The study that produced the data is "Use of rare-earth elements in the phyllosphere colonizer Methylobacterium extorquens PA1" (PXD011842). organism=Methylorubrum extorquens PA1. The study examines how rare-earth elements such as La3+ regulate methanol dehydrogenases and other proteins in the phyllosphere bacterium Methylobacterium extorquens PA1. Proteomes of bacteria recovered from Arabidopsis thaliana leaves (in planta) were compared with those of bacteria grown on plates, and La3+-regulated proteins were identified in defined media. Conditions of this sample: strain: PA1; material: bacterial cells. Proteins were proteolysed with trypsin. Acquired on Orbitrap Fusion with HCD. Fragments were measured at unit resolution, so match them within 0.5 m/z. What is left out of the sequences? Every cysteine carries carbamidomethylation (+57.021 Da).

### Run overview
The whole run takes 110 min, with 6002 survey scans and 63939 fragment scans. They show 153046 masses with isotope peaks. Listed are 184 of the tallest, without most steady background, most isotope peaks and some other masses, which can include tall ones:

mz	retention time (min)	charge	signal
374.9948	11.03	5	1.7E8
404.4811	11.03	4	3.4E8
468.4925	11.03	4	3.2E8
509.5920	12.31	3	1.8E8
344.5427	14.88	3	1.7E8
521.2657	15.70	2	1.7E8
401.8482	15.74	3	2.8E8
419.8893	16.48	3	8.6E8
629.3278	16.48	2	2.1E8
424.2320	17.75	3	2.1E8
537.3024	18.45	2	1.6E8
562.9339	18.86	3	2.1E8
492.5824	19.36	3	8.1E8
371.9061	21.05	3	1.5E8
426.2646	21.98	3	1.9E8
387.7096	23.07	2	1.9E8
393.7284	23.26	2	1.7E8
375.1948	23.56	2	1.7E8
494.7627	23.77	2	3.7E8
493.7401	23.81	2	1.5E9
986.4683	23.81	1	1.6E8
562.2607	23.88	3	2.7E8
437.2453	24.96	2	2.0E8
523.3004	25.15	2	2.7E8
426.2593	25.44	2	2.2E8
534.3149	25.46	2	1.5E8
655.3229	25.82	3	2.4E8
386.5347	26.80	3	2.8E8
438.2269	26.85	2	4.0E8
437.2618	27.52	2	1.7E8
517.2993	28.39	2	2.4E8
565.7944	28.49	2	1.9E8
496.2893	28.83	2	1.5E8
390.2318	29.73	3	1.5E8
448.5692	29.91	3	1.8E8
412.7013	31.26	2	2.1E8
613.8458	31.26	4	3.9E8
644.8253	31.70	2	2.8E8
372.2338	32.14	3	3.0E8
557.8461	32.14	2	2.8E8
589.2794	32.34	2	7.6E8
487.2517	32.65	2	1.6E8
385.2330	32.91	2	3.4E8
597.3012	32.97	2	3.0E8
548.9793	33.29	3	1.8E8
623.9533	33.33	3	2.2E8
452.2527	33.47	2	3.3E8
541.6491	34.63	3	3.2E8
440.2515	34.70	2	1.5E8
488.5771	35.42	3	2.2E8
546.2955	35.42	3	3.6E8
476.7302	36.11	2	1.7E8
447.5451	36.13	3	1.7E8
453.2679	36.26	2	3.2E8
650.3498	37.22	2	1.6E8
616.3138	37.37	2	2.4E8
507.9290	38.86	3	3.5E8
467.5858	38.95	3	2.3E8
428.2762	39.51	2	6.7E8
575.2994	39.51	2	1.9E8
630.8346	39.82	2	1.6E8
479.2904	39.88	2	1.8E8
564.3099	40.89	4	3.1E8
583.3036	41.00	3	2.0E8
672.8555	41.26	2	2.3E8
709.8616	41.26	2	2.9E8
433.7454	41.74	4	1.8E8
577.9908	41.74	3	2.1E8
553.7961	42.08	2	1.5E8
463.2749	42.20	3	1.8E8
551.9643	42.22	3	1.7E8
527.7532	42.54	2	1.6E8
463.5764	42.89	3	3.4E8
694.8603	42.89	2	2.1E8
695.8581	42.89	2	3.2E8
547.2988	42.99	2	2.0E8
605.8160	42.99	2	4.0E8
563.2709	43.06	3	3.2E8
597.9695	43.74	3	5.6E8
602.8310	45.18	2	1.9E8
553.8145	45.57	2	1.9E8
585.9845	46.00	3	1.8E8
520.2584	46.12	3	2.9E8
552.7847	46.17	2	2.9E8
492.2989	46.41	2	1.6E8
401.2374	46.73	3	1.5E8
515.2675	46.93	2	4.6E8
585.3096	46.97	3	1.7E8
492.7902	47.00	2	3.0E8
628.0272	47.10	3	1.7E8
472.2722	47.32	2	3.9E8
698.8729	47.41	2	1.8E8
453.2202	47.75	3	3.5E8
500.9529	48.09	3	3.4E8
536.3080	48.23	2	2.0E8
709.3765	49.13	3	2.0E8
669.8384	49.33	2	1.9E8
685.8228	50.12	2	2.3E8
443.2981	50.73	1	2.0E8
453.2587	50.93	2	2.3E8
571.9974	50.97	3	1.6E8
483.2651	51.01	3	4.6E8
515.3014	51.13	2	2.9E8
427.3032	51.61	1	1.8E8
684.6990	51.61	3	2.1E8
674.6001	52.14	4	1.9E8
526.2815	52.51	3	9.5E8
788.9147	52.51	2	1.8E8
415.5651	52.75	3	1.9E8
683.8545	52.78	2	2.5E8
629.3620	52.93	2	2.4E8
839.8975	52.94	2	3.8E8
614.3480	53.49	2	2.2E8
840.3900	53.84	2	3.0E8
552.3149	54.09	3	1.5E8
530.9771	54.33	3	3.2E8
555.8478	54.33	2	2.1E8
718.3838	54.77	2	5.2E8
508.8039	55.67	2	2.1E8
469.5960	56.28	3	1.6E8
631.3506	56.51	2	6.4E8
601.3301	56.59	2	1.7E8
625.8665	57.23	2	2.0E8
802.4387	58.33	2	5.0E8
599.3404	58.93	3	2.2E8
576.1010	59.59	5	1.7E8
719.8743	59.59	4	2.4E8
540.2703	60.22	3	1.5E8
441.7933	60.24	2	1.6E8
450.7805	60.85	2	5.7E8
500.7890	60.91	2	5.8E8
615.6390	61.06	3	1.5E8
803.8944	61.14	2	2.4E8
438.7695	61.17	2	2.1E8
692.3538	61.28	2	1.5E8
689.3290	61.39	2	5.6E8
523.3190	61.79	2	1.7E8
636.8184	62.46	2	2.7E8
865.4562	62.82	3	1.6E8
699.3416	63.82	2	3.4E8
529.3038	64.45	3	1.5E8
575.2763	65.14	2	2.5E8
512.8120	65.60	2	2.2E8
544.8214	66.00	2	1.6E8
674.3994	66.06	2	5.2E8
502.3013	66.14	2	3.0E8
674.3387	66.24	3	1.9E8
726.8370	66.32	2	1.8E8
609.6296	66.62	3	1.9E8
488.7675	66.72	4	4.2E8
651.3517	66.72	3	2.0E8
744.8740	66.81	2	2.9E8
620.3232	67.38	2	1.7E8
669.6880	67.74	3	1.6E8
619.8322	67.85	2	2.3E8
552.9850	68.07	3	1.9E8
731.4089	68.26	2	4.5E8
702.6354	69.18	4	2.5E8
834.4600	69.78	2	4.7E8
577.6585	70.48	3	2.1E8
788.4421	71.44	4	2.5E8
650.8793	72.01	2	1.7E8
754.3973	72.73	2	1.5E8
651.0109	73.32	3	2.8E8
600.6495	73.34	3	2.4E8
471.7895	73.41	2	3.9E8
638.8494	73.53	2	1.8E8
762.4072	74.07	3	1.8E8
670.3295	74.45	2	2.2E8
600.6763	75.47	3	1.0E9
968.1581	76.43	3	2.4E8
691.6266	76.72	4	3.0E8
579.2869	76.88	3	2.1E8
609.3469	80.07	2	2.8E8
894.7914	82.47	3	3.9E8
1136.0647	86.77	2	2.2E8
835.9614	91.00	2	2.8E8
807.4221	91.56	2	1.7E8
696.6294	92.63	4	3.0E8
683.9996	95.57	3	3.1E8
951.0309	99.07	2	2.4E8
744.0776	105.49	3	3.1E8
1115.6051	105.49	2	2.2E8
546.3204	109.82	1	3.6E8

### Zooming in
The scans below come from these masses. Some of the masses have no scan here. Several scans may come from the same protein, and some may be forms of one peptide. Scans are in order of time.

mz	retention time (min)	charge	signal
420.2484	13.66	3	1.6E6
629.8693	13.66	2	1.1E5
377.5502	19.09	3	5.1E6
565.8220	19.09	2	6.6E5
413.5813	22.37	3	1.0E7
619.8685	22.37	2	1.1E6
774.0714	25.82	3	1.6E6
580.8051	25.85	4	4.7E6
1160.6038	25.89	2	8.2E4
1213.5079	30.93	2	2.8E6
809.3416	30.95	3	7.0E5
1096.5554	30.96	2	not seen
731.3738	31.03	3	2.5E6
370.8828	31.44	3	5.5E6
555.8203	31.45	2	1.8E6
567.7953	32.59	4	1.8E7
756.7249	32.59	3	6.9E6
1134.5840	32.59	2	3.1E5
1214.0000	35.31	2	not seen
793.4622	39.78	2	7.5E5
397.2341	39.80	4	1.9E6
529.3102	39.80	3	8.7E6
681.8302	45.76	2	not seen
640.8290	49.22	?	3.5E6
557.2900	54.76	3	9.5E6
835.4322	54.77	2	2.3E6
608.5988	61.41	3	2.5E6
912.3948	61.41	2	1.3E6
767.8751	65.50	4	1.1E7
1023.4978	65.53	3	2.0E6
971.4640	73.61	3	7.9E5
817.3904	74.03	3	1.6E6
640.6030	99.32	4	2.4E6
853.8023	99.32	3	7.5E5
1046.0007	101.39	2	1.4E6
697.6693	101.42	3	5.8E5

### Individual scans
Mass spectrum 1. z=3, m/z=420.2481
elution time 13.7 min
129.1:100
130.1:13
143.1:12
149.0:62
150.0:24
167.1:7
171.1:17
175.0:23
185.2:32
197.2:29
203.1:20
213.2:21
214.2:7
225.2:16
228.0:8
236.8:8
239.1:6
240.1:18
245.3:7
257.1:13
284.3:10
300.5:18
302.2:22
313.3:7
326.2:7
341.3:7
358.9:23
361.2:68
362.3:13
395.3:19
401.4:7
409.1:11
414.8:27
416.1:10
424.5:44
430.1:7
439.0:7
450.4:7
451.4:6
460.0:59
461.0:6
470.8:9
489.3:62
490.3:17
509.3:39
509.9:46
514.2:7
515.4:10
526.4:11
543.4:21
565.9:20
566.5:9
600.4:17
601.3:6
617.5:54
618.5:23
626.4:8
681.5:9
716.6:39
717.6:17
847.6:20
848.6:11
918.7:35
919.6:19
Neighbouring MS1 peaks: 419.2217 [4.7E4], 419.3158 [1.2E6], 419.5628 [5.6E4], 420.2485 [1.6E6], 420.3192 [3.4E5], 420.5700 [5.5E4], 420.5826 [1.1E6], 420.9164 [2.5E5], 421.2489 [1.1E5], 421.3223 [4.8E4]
Peak labels:
ion	m/z
y(3)	361.2
y(4)	489.3
y(8)²⁺	460.0
y(5)	617.5
y(7)²⁺	424.5
y(9)²⁺	509.3
y(6)	716.6
y(8)	918.7
y(1)	175.0
y(5) isotope	618.5
y(6)²⁺	358.9
b(5)	543.4
y(10)²⁺	565.9
y(7)	847.6
y(8) isotope	919.6
b(8)³⁺ or y(5)-H2O²⁺	300.5
y(4) isotope	490.3
y(6) isotope	717.6
b(2)-NH3	225.2
y(3) isotope	362.3
y(7) isotope	848.6
b(3)	341.3
y(4)²⁺	245.3
Potential peptides: {"KIVAMVQKGER": "confident, 99%"}

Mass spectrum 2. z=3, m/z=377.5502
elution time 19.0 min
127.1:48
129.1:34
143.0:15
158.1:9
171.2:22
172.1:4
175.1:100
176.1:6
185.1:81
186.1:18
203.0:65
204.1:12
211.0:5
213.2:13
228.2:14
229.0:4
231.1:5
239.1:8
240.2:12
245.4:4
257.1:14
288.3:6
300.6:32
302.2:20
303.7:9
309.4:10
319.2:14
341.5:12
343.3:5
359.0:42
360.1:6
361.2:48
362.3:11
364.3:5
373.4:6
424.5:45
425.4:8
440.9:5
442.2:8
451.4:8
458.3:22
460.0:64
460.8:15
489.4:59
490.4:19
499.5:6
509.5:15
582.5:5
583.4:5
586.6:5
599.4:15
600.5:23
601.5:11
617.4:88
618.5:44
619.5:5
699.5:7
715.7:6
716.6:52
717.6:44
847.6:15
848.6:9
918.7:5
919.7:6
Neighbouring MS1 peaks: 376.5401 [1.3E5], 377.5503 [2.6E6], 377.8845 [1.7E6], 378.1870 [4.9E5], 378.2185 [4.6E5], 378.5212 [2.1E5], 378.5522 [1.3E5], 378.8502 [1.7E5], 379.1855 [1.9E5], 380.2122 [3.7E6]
Compared with scan 1, this peptide measures about 128.09 Da lighter. Shared peaks include scan 1's y(5), y(6), y(6)²⁺, y(7), y(7)²⁺, y(8), y(8)²⁺ and y(9)²⁺. Moved by the same mass: that scan's b(3) to 213.2 (b(2) here).
Peak labels:
ion	m/z
y(1)	175.1
y(5)	617.4
a(2)	185.1
y(8)²⁺	460.0
y(4)	489.4
y(6)	716.6
y(3)	361.2
y(7)²⁺	424.5
y(5) isotope	618.5
y(6)²⁺	359.0
y(4) isotope	490.4
y(9)²⁺	509.5
y(7)	847.6
b(2)	213.2
y(3) isotope	362.3
y(5)²⁺	309.4
y(7) isotope	848.6
y(8)	918.7
y(3)-H2O	343.3
y(4)²⁺	245.4
Potential peptides: {"IVAMVQKGER": "confident, 99%"}

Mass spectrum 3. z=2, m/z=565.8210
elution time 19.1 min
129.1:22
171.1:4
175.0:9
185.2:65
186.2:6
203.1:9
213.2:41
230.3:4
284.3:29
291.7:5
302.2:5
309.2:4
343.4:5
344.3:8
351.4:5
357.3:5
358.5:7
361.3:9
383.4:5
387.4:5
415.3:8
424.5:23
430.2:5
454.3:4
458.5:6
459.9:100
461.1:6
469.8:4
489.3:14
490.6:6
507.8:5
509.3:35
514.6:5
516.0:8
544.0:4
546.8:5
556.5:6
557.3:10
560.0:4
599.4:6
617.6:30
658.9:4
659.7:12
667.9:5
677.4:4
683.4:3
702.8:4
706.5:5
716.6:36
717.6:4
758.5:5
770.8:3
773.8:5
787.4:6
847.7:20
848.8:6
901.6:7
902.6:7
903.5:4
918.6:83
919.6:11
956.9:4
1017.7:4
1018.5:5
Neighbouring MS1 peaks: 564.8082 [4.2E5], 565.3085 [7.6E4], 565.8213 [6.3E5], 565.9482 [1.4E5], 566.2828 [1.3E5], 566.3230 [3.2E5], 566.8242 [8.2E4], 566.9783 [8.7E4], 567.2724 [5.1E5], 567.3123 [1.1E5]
Same neutral mass as scan 2, in a different charge state and at about the same time. The peaks in common include scan 2's y(4), y(5), y(6), y(7), y(7)²⁺, y(8), y(8)²⁺ and y(9)²⁺.
Peak labels:
ion	m/z
y(8)²⁺	459.9
y(8)	918.6
a(2)	185.2
b(2)	213.2
y(6)	716.6
y(9)²⁺	509.3
y(5)	617.6
b(3)	284.3
y(7)²⁺	424.5
y(7)	847.7
y(4)	489.3
y(8) isotope	919.6
y(1)	175.0
y(3)	361.3
y(3)-NH3	344.3
b(4)	415.3
y(8)-NH3	901.6
y(7) isotope	848.8
y(5)-H2O	599.4
a(4)	387.4
y(9)	1017.7
y(6) isotope	717.6
Potential peptides: {"IVAMVQKGER": "confident, 99%"}

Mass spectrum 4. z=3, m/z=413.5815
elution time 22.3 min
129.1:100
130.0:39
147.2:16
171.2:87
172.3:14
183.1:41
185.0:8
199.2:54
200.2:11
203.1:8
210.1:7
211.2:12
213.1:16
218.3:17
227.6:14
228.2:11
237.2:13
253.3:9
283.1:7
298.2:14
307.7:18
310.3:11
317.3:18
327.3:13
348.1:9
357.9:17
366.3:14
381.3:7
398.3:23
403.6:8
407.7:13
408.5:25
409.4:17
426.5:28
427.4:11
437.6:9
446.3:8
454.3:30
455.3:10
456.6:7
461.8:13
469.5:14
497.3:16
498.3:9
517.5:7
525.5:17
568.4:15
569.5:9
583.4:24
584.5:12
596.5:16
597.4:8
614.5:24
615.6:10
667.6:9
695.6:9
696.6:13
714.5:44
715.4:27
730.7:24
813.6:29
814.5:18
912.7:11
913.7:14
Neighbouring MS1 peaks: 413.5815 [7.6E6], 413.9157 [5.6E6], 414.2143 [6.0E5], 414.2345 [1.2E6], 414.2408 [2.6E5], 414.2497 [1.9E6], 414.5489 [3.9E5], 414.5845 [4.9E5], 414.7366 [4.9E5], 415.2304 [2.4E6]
Peak labels:
ion	m/z
y(1)-H2O	129.1
y(6)	714.5
y(4)	454.3
y(7)	813.6
b(4)	426.5
y(5)	583.4
y(7) isotope	814.5
y(3)	317.3
y(6)²⁺	357.9
y(2)	218.3
b(5)	525.5
y(1)	147.2
b(3)	327.3
b(2)-NH3	211.2
y(5) isotope	584.5
y(8)	912.7
b(2)	228.2
b(3)-NH3	310.3
b(4) isotope	427.4
y(4) isotope	455.3
b(2)-H2O	210.1
y(5)-H2O²⁺	283.1
Potential peptides: {"KVVVVMEHVAK": "confident, 99%"}

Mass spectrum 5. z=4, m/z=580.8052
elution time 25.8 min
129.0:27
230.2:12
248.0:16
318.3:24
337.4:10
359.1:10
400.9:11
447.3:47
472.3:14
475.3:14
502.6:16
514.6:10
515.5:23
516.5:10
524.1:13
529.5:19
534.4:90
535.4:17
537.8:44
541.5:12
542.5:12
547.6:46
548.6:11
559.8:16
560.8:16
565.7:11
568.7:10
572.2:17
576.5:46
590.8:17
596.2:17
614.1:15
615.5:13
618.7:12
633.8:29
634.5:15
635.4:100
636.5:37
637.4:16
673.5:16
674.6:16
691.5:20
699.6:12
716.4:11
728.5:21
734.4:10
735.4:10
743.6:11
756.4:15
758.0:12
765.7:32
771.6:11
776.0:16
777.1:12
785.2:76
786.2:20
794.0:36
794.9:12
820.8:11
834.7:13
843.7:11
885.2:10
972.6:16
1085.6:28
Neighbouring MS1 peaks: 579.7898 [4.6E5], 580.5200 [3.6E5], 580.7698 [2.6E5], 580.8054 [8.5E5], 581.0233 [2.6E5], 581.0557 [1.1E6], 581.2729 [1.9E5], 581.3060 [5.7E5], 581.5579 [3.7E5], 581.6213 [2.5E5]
Peak labels:
ion	m/z
y(6)	635.4
y(5)	534.4
b(15)-H2O²⁺	785.2
y(4)	447.3
parent-H2O⁴⁺	576.5
y(6) isotope	636.5
b(15)²⁺	794.0
b(9)	1085.6
y(6)²⁺	318.3
y(5) isotope	535.4
b(8)	972.6
b(16)-H2O²⁺	834.7
y(13)²⁺	618.7
y(2)-H2O	230.2
b(14)²⁺	743.6
b(16)²⁺ or b(7)	843.7
b(17)-H2O²⁺	885.2
y(7)	734.4
Potential peptides: {"KLQNEETELKTGGGTVTSAQTK": "fairly confident, 90%"}

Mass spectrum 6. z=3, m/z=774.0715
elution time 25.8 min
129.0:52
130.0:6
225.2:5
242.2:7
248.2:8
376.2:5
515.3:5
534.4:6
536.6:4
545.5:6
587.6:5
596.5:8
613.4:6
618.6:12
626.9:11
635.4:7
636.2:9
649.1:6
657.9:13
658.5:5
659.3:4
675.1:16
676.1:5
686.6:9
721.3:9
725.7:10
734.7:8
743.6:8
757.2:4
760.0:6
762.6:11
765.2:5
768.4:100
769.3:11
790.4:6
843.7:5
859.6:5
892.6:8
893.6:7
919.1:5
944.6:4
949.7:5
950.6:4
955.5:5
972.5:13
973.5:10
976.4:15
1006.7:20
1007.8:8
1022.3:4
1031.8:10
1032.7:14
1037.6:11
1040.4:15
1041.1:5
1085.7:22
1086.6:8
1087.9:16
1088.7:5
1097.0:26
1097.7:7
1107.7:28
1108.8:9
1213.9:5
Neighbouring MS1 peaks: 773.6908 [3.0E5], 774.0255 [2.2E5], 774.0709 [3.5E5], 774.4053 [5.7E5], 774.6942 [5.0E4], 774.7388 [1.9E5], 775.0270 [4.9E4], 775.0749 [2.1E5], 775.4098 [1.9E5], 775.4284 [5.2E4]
Same neutral mass as scan 5, at another charge and at about the same time. Shared peaks include that scan's b(8), b(9), b(14)²⁺, y(5), y(6) and y(13)²⁺.
Peak labels:
ion	m/z
parent-H2O³⁺	768.4
y(1)-H2O	129.0
y(12)	1107.7
y(21)²⁺	1097.0
b(9)	1085.7
y(11)	1006.7
y(14)²⁺	675.1
b(21)²⁺ or y(21)-H2O²⁺	1087.9
y(20)²⁺	1040.4
y(19)²⁺	976.4
b(11)²⁺	657.9
b(8)	972.5
y(13)²⁺	618.6
b(8) isotope	973.5
b(21)³⁺ or y(21)-H2O³⁺	725.7
b(12)²⁺	686.6
y(12) isotope	1108.8
y(2)	248.2
b(14)²⁺	743.6
y(11) isotope	1007.8
b(9) isotope	1086.6
b(17)³⁺ or b(5)-NH3	596.5
y(9)	892.6
b(2)	242.2
y(6)	635.4
y(5)	534.4
b(5)	613.4
y(12)-H2O²⁺	545.5
b(10)	1213.9
b(8)-NH3	955.5
y(18)²⁺	919.1
b(2)-NH3	225.2
y(10)	949.7
y(3)	376.2
a(8)	944.6
Potential peptides: {"KLQNEETELKTGGGTVTSAQTK": "confident, 99%"}

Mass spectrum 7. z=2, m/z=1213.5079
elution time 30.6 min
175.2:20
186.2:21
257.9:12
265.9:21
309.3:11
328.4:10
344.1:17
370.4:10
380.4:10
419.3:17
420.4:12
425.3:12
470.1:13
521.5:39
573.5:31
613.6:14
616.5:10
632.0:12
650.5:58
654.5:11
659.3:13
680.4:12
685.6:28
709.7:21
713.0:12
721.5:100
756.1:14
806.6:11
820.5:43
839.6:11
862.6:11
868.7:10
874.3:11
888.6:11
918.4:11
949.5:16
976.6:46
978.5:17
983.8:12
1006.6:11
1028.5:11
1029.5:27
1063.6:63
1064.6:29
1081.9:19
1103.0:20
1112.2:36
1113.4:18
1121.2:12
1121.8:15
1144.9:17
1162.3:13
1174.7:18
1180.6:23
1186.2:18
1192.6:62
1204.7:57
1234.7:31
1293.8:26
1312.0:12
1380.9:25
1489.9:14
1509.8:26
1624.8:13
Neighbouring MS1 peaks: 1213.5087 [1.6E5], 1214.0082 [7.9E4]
Peak labels:
ion	m/z
y(7)	721.5
y(11)	1063.6
y(12)	1192.6
y(6)	650.5
parent-H2O²⁺	1204.7
y(8)	820.5
y(5)	521.5
y(22)-H2O²⁺	1112.2
b(12)	1234.7
y(11) isotope	1064.6
b(10)-NH3	1029.5
y(13)	1293.8
y(15)	1509.8
b(2)	186.2
y(1)	175.2
y(12)-H2O	1174.7
y(9)	949.5
b(7)	659.3
b(5)-H2O	425.3
y(4)	420.4
y(22)²⁺	1121.2
y(10)	1006.6
b(10)-H2O	1028.5
Potential peptides: {"ANGEASEEEESTEGGEVAETSGTR": "confident, 99%"}

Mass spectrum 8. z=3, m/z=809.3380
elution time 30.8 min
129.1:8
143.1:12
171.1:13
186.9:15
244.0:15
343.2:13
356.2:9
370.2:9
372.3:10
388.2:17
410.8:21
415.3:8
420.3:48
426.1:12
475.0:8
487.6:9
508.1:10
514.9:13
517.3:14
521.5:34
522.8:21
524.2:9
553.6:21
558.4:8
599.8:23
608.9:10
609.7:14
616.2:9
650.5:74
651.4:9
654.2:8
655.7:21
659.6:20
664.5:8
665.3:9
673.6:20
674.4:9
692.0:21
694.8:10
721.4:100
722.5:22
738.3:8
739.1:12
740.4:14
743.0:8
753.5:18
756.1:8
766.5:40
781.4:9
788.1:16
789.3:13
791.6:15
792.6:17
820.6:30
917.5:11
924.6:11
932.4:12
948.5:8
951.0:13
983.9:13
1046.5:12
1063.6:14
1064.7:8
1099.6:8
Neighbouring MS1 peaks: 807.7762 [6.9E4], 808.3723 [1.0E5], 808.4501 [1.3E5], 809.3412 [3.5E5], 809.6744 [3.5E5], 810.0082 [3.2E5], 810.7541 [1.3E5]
The same neutral mass as scan 7, at another charge and at about the same time. Recurring here: scan 7's b(7), y(4), y(5), y(6), y(7), y(8) and y(11).
Peak labels:
ion	m/z
y(7)	721.4
y(6)	650.5
y(4)	420.3
y(5)	521.5
y(8)	820.6
y(7) isotope	722.5
y(8)²⁺	410.8
b(13)-H2O²⁺	673.6
b(7)	659.6
y(11)	1063.6
b(10)	1046.5
b(9)	917.5
b(12)-H2O²⁺	608.9
b(4)	372.3
y(6) isotope	651.4
y(11) isotope	1064.7
a(5)	415.3
Potential peptides: {"ANGEASEEEESTEGGEVAETSGTR": "confident, 99%"}

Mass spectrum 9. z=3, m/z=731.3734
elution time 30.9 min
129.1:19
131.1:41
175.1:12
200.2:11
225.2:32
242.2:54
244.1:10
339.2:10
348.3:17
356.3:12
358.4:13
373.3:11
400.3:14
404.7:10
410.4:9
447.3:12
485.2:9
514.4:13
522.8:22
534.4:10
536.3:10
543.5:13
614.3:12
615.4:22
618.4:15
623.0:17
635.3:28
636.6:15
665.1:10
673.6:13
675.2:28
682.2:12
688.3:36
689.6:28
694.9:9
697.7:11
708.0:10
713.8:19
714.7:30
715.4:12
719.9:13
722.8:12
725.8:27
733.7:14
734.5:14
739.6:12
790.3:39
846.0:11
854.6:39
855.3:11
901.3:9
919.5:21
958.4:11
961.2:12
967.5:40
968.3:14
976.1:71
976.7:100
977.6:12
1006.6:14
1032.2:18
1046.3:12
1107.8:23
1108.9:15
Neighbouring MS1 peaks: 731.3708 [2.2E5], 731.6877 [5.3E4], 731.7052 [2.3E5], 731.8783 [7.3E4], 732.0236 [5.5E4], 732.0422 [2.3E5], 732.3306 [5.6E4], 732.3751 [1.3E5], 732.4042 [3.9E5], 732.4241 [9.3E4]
Compared with scan 5, the neutral mass is about 128.09 Da lighter. The peaks in common include scan 5's y(4), y(5), y(6) and y(7).
Peak labels:
ion	m/z
y(19)²⁺	976.1
b(2)	242.2
y(17)²⁺	854.6
y(16)²⁺	790.3
b(2)-NH3	225.2
y(6)	635.3
y(14)²⁺	675.2
y(18)²⁺	919.5
y(1)-H2O	129.1
y(11)	1006.6
y(7)	734.5
b(9)²⁺	543.5
b(5)	614.3
b(3)	356.3
y(15)²⁺	739.6
b(6)	715.4
y(4)	447.3
b(3)-NH3	339.2
y(5)	534.4
b(4)	485.2
Potential peptides: {"LQNEETELKTGGGTVTSAQTK": "confident, 99%"}

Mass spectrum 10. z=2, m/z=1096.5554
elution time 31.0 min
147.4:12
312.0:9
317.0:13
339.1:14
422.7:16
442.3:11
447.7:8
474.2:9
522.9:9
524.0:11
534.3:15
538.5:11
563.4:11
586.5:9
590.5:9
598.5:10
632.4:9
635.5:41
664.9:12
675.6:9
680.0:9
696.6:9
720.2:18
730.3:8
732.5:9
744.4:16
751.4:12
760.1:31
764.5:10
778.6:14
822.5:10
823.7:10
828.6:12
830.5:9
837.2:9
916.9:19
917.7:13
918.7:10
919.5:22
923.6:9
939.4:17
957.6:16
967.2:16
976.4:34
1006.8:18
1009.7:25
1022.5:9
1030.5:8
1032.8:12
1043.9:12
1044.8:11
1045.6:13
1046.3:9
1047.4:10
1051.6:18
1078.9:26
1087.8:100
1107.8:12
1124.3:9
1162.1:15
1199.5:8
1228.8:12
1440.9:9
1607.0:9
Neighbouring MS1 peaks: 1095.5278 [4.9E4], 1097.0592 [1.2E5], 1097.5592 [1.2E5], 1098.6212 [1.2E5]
The same neutral mass as scan 9, in a different charge state and at about the same time. The peaks in common include that scan's y(5), y(6), y(11) and y(19)²⁺.
Peak labels:
ion	m/z
parent-H2O²⁺	1087.8
y(6)	635.5
y(19)²⁺	976.4
y(11)	1006.8
b(8)-H2O	939.4
b(8)	957.6
y(5)	534.3
y(12)	1107.8
y(1)	147.4
b(14)-H2O	1440.9
a(5)	586.5
Potential peptides: {"LQNEETELKTGGGTVTSAQTK": "confident, 99%"}

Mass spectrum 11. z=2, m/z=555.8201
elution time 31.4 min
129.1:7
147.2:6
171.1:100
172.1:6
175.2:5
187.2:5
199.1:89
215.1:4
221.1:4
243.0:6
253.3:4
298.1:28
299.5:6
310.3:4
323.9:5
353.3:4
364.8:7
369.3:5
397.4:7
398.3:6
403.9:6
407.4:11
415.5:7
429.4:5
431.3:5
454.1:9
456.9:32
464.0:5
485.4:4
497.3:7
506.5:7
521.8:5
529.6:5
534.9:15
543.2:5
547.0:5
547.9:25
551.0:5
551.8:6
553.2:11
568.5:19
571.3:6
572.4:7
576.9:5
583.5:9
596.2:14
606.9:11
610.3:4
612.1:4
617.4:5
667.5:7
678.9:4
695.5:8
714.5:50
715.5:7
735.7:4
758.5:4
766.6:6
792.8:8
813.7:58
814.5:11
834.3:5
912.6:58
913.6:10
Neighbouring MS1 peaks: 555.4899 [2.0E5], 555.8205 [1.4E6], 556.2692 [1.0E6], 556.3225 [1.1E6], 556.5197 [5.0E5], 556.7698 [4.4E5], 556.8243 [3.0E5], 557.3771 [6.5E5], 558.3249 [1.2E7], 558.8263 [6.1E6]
Against scan 4, this peptide measures about 128.10 Da lighter. Recurring here: scan 4's y(1), y(4), y(5), y(6), y(7) and y(8). Moved by the same mass: that scan's b(3) to 199.1 (b(2) here), b(4) to 298.1 (b(3) here), b(5) to 397.4 (b(4) here).
Peak labels:
ion	m/z
a(2)	171.1
b(2)	199.1
y(7)	813.7
y(8)	912.6
y(6)	714.5
y(8)²⁺	456.9
b(3)	298.1
y(7)²⁺	407.4
y(7) isotope	814.5
y(8) isotope	913.6
y(4)	454.1
y(5)	583.5
b(4)	397.4
y(6) isotope	715.5
y(1)-H2O	129.1
y(1)	147.2
a(4)	369.3
Potential peptides: {"VVVVMEHVAK": "confident, 99%"}

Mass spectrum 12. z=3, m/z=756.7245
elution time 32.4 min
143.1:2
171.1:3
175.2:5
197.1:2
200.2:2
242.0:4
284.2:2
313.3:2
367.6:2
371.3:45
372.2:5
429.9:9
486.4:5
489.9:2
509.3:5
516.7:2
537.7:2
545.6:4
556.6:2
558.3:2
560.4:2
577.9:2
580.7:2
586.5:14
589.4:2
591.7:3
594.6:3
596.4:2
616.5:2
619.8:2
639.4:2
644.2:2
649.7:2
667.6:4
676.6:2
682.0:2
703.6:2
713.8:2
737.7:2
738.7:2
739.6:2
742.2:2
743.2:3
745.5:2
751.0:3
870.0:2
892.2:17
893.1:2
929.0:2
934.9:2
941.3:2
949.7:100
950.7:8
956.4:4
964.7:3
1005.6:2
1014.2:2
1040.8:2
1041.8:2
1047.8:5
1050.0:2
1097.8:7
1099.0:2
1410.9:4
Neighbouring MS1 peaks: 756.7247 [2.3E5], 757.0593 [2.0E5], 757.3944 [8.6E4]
Peak labels:
ion	m/z
b(18)²⁺	949.7
y(3)	371.3
b(17)²⁺	892.2
y(10)²⁺	586.5
y(7)²⁺	429.9
b(11)	1097.8
y(1)	175.2
y(3) isotope	372.2
b(20)²⁺	1047.8
y(4)	486.4
b(3)	242.0
b(14)	1410.9
y(17)²⁺	964.7
b(2)	171.1
parent-H2O³⁺	751.0
y(20)²⁺	1099.0
a(2)	143.1
b(13)-H2O²⁺	639.4
Potential peptides: {"AVAVATPTTREPTDRTDDPVR": "confident, 99%"}

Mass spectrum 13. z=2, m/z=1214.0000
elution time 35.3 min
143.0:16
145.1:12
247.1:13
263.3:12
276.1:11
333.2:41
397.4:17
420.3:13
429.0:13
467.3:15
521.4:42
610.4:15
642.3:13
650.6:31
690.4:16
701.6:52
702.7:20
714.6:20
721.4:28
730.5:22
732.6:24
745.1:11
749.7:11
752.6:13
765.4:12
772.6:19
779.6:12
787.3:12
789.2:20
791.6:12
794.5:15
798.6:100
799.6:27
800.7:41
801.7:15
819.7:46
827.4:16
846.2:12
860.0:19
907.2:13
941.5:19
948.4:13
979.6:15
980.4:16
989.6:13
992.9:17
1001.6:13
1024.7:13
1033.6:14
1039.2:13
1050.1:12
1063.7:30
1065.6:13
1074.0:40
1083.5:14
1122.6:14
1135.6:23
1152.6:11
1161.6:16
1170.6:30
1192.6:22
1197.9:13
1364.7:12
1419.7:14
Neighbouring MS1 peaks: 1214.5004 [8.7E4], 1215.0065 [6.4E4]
Relative to scan 7, this peptide measures about 0.98 Da heavier. Shared peaks include scan 7's y(4), y(5), y(7), y(11) and y(12).
Peak labels:
ion	m/z
y(16)²⁺	819.7
y(5)	521.4
y(3)	333.2
y(11)	1063.7
y(7)	721.4
y(12)	1192.6
b(8)	789.2
b(7)-H2O	642.3
y(4)	420.3
y(10)-NH3	989.6
y(2)	276.1
Potential peptides: {"AN(+0.98)GEASEEEESTEGGEVAETSGTR": "leaning, 80%"}

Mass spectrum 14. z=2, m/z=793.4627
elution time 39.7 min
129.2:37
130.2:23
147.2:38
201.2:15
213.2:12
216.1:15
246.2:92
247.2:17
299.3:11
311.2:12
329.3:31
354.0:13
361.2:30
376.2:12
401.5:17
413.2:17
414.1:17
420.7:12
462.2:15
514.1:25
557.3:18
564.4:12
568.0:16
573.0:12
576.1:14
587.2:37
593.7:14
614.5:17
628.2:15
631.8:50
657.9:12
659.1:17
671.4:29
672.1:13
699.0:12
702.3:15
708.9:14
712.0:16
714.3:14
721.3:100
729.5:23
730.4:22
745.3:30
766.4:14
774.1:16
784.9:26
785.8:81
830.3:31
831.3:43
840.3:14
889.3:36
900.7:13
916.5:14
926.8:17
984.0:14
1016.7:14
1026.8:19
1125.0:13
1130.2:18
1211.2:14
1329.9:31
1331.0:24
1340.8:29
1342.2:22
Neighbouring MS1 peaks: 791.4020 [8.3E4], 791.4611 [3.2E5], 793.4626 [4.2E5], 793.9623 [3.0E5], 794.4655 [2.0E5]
Peak labels:
ion	m/z
y(2)	246.2
y(1)	147.2
y(1)-H2O	129.2
y(12)	1329.9
y(3)	361.2
b(12)	1340.8
y(12) isotope	1331.0
y(13)²⁺	729.5
b(8)	926.8
y(4)	462.2
y(9)	1016.7
b(3)-NH3	311.2
Potential peptides: {"KQAELKDIVVTDVK": "confident, 99%"}

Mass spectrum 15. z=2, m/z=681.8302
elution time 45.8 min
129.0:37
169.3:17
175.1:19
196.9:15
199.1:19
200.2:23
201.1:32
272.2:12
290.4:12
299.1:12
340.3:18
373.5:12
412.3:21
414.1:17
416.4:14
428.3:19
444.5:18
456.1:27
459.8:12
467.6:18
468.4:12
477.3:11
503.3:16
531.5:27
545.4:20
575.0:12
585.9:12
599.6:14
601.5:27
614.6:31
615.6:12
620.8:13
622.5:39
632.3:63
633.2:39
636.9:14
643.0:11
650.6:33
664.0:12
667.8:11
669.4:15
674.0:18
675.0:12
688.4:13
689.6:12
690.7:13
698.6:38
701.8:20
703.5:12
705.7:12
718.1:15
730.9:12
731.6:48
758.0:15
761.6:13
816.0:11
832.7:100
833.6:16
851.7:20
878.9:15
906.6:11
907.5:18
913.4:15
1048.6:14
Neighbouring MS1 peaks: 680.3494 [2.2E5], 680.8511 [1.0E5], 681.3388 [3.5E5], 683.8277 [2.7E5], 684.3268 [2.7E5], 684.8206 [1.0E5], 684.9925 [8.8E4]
Peak labels:
ion	m/z
y(8)	832.7
y(6) or b(7)	632.3
y(7)	731.6
b(6)	531.5
y(1) or a(2)	175.1
y(8) isotope	833.6
Potential peptides: {"SDGDGVTVGEALSR": "fairly confident, 90%"}

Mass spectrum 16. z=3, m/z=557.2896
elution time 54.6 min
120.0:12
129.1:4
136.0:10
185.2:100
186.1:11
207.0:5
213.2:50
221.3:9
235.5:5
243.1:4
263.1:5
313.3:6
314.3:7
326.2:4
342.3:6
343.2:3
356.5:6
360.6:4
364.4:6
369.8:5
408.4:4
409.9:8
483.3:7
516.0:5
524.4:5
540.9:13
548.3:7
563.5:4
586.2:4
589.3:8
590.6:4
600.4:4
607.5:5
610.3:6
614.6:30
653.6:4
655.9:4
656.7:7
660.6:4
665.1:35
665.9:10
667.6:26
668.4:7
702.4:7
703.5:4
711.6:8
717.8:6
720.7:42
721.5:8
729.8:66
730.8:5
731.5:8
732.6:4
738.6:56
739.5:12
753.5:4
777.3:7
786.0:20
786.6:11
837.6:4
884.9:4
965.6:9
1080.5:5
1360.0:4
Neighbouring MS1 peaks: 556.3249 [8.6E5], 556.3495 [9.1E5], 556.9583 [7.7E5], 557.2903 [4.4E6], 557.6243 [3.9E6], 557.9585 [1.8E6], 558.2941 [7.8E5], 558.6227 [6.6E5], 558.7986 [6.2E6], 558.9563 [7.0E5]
Peak labels:
ion	m/z
a(2)	185.2
y(12)²⁺	729.8
y(6)	738.6
b(2)	213.2
y(11)²⁺	665.1
y(10)²⁺	614.6
y(5)	667.6
y(13)²⁺	786.0
y(9)²⁺	540.9
y(6) isotope	739.5
immonium F	120.0
immonium Y	136.0
y(8)	965.6
y(8)²⁺	483.3
a(3)	314.3
y(5) isotope	668.4
b(3)	342.3
y(6)²⁺	369.8
y(9)	1080.5
b(5)	590.6
Potential peptides: {"VLETFDNIASNYRK": "confident, 99%"}

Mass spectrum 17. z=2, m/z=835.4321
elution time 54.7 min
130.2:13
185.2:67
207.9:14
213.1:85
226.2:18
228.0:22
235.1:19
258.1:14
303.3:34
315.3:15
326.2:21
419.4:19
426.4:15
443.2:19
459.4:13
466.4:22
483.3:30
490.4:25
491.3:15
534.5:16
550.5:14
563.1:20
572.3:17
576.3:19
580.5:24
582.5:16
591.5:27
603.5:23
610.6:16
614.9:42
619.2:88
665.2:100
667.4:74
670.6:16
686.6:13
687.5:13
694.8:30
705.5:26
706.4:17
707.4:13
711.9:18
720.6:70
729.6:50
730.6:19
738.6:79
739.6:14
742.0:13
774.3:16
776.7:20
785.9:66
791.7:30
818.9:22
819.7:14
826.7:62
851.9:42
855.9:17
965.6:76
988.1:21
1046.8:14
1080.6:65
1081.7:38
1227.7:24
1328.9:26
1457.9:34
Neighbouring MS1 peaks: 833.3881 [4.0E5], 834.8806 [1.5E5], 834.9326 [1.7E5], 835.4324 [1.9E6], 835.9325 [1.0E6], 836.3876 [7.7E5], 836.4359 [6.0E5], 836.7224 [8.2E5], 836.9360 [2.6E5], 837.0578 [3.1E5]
Same neutral mass as scan 16, in a different charge state and at about the same time. Shared peaks include that scan's y(5), y(6), y(8), y(8)²⁺, y(9), y(11)²⁺, y(12)²⁺ and y(13)²⁺.
Peak labels:
ion	m/z
y(11)²⁺	665.2
b(2)	213.1
y(6)	738.6
y(8)	965.6
y(5)	667.4
a(2)	185.2
y(13)²⁺	785.9
y(9)	1080.6
parent-H2O²⁺	826.7
y(12)²⁺	729.6
y(7)	851.9
y(9) isotope	1081.7
y(2)	303.3
y(12)	1457.9
y(8)²⁺	483.3
b(6)	705.5
y(11)	1328.9
y(4)	580.5
y(10)	1227.7
y(3)	466.4
b(4)	443.2
b(5)-H2O	572.3
y(7)²⁺ or b(4)-NH3	426.4
y(6) isotope	739.6
b(6)-H2O	687.5
y(1)-NH3	130.2
Potential peptides: {"VLETFDNIASNYRK": "confident, 99%"}

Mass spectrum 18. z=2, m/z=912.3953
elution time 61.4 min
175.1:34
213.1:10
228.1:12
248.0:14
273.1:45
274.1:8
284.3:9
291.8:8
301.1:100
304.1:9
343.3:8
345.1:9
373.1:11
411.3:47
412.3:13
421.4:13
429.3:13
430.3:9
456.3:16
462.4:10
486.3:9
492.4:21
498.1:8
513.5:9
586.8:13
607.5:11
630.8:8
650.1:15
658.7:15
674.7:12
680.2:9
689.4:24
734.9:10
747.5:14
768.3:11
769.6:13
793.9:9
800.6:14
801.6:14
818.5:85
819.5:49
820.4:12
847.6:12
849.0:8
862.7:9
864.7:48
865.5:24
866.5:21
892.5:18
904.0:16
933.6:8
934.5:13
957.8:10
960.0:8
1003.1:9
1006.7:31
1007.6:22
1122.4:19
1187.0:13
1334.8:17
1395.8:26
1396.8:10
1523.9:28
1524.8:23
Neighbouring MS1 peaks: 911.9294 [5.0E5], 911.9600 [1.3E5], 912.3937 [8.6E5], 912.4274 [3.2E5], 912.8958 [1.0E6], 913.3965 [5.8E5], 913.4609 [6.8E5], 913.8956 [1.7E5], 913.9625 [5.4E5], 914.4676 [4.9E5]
Peak labels:
ion	m/z
b(2)	301.1
y(6)	818.5
y(6) isotope	819.5
b(3)-H2O	411.3
a(2)	273.1
y(1)	175.1
b(8)	1006.7
y(12)	1523.9
y(11)	1395.8
y(12) isotope	1524.8
b(8) isotope	1007.6
y(6)-H2O	800.6
y(3)	421.4
b(3)	429.3
y(4)	607.5
y(11) isotope	1396.8
b(4)	486.3
y(7)	933.6
Potential peptides: {"HYQGYELDPNWMDR": "confident, 99%"}

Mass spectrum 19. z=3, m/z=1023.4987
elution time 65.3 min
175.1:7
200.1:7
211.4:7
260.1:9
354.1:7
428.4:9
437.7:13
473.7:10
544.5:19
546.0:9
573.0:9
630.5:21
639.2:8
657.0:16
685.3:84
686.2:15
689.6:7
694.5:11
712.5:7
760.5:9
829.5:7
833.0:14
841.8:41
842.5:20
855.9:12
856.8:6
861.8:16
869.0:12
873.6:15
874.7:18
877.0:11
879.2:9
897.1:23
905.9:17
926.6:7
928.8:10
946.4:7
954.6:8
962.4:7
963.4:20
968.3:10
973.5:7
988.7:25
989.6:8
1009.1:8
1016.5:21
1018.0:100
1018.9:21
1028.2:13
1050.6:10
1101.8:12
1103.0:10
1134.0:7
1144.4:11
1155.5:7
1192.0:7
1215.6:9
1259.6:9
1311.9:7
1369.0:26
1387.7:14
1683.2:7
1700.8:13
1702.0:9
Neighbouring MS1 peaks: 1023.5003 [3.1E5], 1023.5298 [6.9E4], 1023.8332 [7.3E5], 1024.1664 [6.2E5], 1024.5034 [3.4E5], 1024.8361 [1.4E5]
Peak labels:
ion	m/z
y(19)³⁺ or y(13)²⁺	685.3
y(16)²⁺	841.8
y(13)	1369.0
y(9)	988.7
b(10)	1016.5
b(12)²⁺	630.5
y(18)²⁺	963.4
y(5)	544.5
y(17)²⁺	905.9
y(8)	873.6
b(13)	1387.7
y(8)²⁺ or b(8)²⁺	437.7
b(16)	1700.8
y(10)	1101.8
b(13)²⁺	694.5
b(12)	1259.6
y(7)	760.5
b(11)²⁺	573.0
y(9) isotope	989.6
y(1)	175.1
y(12)	1311.9
Potential peptides: {"ATERDDADAAQDQPTDGPLLDLTDAAVKR": "confident, 99%"}

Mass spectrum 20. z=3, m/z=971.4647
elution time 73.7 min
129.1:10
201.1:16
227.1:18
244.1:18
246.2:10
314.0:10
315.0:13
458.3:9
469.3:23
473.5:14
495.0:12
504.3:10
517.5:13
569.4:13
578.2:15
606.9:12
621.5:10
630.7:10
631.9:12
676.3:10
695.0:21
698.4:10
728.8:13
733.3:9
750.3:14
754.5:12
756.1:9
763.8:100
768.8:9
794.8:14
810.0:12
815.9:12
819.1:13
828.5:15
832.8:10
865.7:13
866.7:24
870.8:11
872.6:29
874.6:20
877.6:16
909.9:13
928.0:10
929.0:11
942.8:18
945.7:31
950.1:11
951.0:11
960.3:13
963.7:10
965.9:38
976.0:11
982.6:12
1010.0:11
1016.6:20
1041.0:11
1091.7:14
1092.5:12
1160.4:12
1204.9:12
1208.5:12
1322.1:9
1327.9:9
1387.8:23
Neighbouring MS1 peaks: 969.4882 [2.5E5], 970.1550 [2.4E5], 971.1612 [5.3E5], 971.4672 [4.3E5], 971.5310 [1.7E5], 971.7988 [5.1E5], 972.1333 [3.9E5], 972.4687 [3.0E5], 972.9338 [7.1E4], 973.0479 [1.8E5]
Compared with scan 19, the neutral mass is about 156.10 Da lighter. Recurring here: that scan's b(10) and b(13). Moved by the same mass, divided by the ion's charge: scan 19's y(10) to 945.7 (y(9) here), y(16)²⁺ to 763.8 (y(15)²⁺ here).
Peak labels:
ion	m/z
y(15)²⁺	763.8
parent-H2O³⁺	965.9
y(9)	945.7
b(13)	1387.8
b(10)	1016.6
b(8)	874.6
b(9)²⁺ or y(9)²⁺	473.5
b(17)-H2O²⁺	870.8
b(18)²⁺	928.0
y(2)	246.2
b(4)	458.3
y(13)	1327.9
Potential peptides: {"ATERDDADAAQDQPTDGPLLDLTDAAVK": "fairly confident, 90%"}

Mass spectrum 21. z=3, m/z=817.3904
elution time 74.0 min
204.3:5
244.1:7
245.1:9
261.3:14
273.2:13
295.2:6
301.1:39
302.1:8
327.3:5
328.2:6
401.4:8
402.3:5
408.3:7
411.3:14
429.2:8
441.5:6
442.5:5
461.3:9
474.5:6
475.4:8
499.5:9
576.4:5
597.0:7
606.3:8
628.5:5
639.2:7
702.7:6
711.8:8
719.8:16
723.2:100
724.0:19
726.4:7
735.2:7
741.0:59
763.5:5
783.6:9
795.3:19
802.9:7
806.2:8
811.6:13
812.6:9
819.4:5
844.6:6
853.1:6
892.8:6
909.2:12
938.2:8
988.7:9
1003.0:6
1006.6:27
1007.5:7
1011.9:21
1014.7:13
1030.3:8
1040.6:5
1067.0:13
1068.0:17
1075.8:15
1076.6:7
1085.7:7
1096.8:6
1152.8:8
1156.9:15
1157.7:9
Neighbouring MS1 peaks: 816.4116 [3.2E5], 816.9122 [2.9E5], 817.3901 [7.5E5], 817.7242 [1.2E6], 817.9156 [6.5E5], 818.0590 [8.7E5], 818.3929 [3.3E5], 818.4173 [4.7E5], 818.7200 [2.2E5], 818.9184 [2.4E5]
Compared with scan 18, the neutral mass is about 626.37 Da heavier. Recurring here: scan 18's b(2), b(3) and b(8).
Peak labels:
ion	m/z
y(13)²⁺	723.2
b(2)	301.1
b(8)	1006.6
y(18)²⁺	1011.9
y(19)²⁺	1075.8
y(20)²⁺	1156.9
y(3)	261.3
b(3)-H2O	411.3
parent-H2O³⁺	811.6
a(2)	273.2
y(8)-H2O	783.6
b(16)²⁺	988.7
y(5)	475.4
b(3)	429.2
b(20)²⁺	1152.8
b(8) isotope	1007.5
b(11)²⁺	702.7
y(7)-NH3	628.5
y(2)	204.3
Potential peptides: {"HYQGYELDPNWMDRVATLGGK": "confident, 99%"}

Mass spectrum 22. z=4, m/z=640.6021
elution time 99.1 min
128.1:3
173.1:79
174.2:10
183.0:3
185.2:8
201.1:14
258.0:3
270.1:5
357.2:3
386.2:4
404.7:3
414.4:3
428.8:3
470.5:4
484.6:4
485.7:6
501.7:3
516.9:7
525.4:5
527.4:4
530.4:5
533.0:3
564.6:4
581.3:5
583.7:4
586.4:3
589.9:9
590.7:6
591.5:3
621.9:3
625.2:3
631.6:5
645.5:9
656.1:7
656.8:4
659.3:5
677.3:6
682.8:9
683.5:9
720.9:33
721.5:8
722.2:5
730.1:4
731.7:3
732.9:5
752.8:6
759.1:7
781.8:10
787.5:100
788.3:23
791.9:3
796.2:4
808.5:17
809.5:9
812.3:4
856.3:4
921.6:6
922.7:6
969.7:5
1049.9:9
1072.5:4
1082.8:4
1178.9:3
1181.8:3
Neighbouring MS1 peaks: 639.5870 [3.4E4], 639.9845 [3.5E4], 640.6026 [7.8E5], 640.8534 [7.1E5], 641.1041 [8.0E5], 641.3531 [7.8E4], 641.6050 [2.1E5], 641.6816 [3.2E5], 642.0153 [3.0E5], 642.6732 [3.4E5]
Peak labels:
ion	m/z
y(20)³⁺	787.5
a(2)	173.1
y(18)³⁺	720.9
y(6)	808.5
b(2)	201.1
y(9)²⁺	589.9
y(17)³⁺ or b(13)-H2O²⁺	682.8
y(5)	645.5
b(7)-NH3	683.5
y(6) isotope	809.5
y(8)	1049.9
y(7)	921.6
b(9)	969.7
y(4)	530.4
y(12)²⁺	731.7
b(6)	586.4
b(8)²⁺	428.8
Potential peptides: {"SLSLNANRIEALVEQLYDINKR": "confident, 99%"}

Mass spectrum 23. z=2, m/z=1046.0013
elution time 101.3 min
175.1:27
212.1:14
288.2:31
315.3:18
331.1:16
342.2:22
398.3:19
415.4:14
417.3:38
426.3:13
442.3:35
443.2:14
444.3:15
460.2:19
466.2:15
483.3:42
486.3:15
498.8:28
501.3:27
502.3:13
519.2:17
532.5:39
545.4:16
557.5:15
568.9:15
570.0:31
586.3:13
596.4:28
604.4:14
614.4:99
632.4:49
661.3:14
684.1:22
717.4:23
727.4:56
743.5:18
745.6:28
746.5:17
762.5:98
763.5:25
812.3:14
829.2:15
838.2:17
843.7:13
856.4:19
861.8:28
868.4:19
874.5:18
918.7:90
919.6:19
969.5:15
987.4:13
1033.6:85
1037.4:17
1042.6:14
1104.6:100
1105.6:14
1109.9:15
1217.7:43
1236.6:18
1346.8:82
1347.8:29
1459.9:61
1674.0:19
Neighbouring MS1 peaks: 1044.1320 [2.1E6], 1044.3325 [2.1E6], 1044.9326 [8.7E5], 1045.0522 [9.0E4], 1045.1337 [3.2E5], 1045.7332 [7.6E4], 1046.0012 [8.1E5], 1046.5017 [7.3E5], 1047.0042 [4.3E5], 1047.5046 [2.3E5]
Peak labels:
ion	m/z
b(7)-H2O	614.4
y(6)	762.5
y(8)	918.7
y(13)	1459.9
b(7)	632.4
y(4)	532.5
y(3)	417.3
y(2)	288.2
y(7)	861.8
y(1)	175.1
b(6)-H2O	501.3
y(6) isotope	763.5
y(15)	1674.0
y(8) isotope	919.6
b(6)	519.2
parent-H2O²⁺	1037.4
a(7)	604.4
y(5)	661.3
b(3)-H2O	212.1
Potential peptides: {"GDGGMTLVELAEGVTEDEIR": "confident, 99%"}

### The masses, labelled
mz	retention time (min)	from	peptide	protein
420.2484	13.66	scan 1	KIVAMVQKGER	rpoD
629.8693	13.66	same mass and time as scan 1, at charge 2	KIVAMVQKGER	rpoD
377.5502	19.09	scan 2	IVAMVQKGER	rpoD
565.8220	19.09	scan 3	IVAMVQKGER	rpoD
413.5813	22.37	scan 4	KVVVVMEHVAK	CoA transferase subunit B (A0AAX3WD46)
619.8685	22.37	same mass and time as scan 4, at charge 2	KVVVVMEHVAK	CoA transferase subunit B (A0AAX3WD46)
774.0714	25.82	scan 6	KLQNEETELKTGGGTVTSAQTK	rpoD
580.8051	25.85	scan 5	KLQNEETELKTGGGTVTSAQTK	rpoD
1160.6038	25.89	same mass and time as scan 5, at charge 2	KLQNEETELKTGGGTVTSAQTK	rpoD
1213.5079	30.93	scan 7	ANGEASEEEESTEGGEVAETSGTR	rpoD
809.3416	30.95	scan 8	ANGEASEEEESTEGGEVAETSGTR	rpoD
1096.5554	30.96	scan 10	LQNEETELKTGGGTVTSAQTK	rpoD
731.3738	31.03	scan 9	LQNEETELKTGGGTVTSAQTK	rpoD
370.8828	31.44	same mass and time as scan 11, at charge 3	VVVVMEHVAK	CoA transferase subunit B (A0AAX3WD46)
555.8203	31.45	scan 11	VVVVMEHVAK	CoA transferase subunit B (A0AAX3WD46)
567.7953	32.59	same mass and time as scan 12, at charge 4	AVAVATPTTREPTDRTDDPVR	rpoD
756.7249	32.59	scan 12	AVAVATPTTREPTDRTDDPVR	rpoD
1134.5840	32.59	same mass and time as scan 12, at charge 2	AVAVATPTTREPTDRTDDPVR	rpoD
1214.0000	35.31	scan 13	AN(+0.98)GEASEEEESTEGGEVAETSGTR (uncertain)	rpoD, if the peptide is right
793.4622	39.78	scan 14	KQAELKDIVVTDVK	rpoD
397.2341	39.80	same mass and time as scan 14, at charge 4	KQAELKDIVVTDVK	rpoD
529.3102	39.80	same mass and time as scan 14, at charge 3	KQAELKDIVVTDVK	rpoD
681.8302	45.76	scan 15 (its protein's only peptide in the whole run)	SDGDGVTVGEALSR	Putative N-carbamoyl-amino-acid hydrolase (A0A2N9ALZ3) (rests on one peptide)
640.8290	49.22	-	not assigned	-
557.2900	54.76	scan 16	VLETFDNIASNYRK	rpoD
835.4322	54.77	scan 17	VLETFDNIASNYRK	rpoD
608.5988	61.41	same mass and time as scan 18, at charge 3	HYQGYELDPNWMDR	rpoD
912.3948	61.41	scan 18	HYQGYELDPNWMDR	rpoD
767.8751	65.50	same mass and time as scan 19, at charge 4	ATERDDADAAQDQPTDGPLLDLTDAAVKR	rpoD
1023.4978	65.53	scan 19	ATERDDADAAQDQPTDGPLLDLTDAAVKR	rpoD
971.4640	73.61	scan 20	ATERDDADAAQDQPTDGPLLDLTDAAVK	rpoD
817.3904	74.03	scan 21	HYQGYELDPNWMDRVATLGGK	rpoD
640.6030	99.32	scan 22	SLSLNANRIEALVEQLYDINKR	rpoD
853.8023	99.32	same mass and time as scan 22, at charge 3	SLSLNANRIEALVEQLYDINKR	rpoD
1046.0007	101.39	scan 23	GDGGMTLVELAEGVTEDEIR	CoA transferase subunit B (A0AAX3WD46)
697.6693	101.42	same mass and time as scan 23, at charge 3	GDGGMTLVELAEGVTEDEIR	CoA transferase subunit B (A0AAX3WD46)

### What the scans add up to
- Scans 1, 2, 3, 5, 6, 7, 8, 9, 10, 12, 14, 16, 17, 18, 19, 20, 21 and 22: 13 peptides of RNA polymerase sigma factor RpoD (rpoD, A0A2N9AYB8, Methylorubrum extorquens). These scans cover residues 5-33, 92-136, 259-272, 275-332, 357-377 and 413-423 of its 666 residues. Scan 13 may belong here too.
- Scans 4, 11 and 23: 3 peptides of CoA transferase subunit B (KEC54_16290, A0AAX3WD46, Methylorubrum extorquens). These scans cover residues 138-148 and 188-207 of its 219 residues.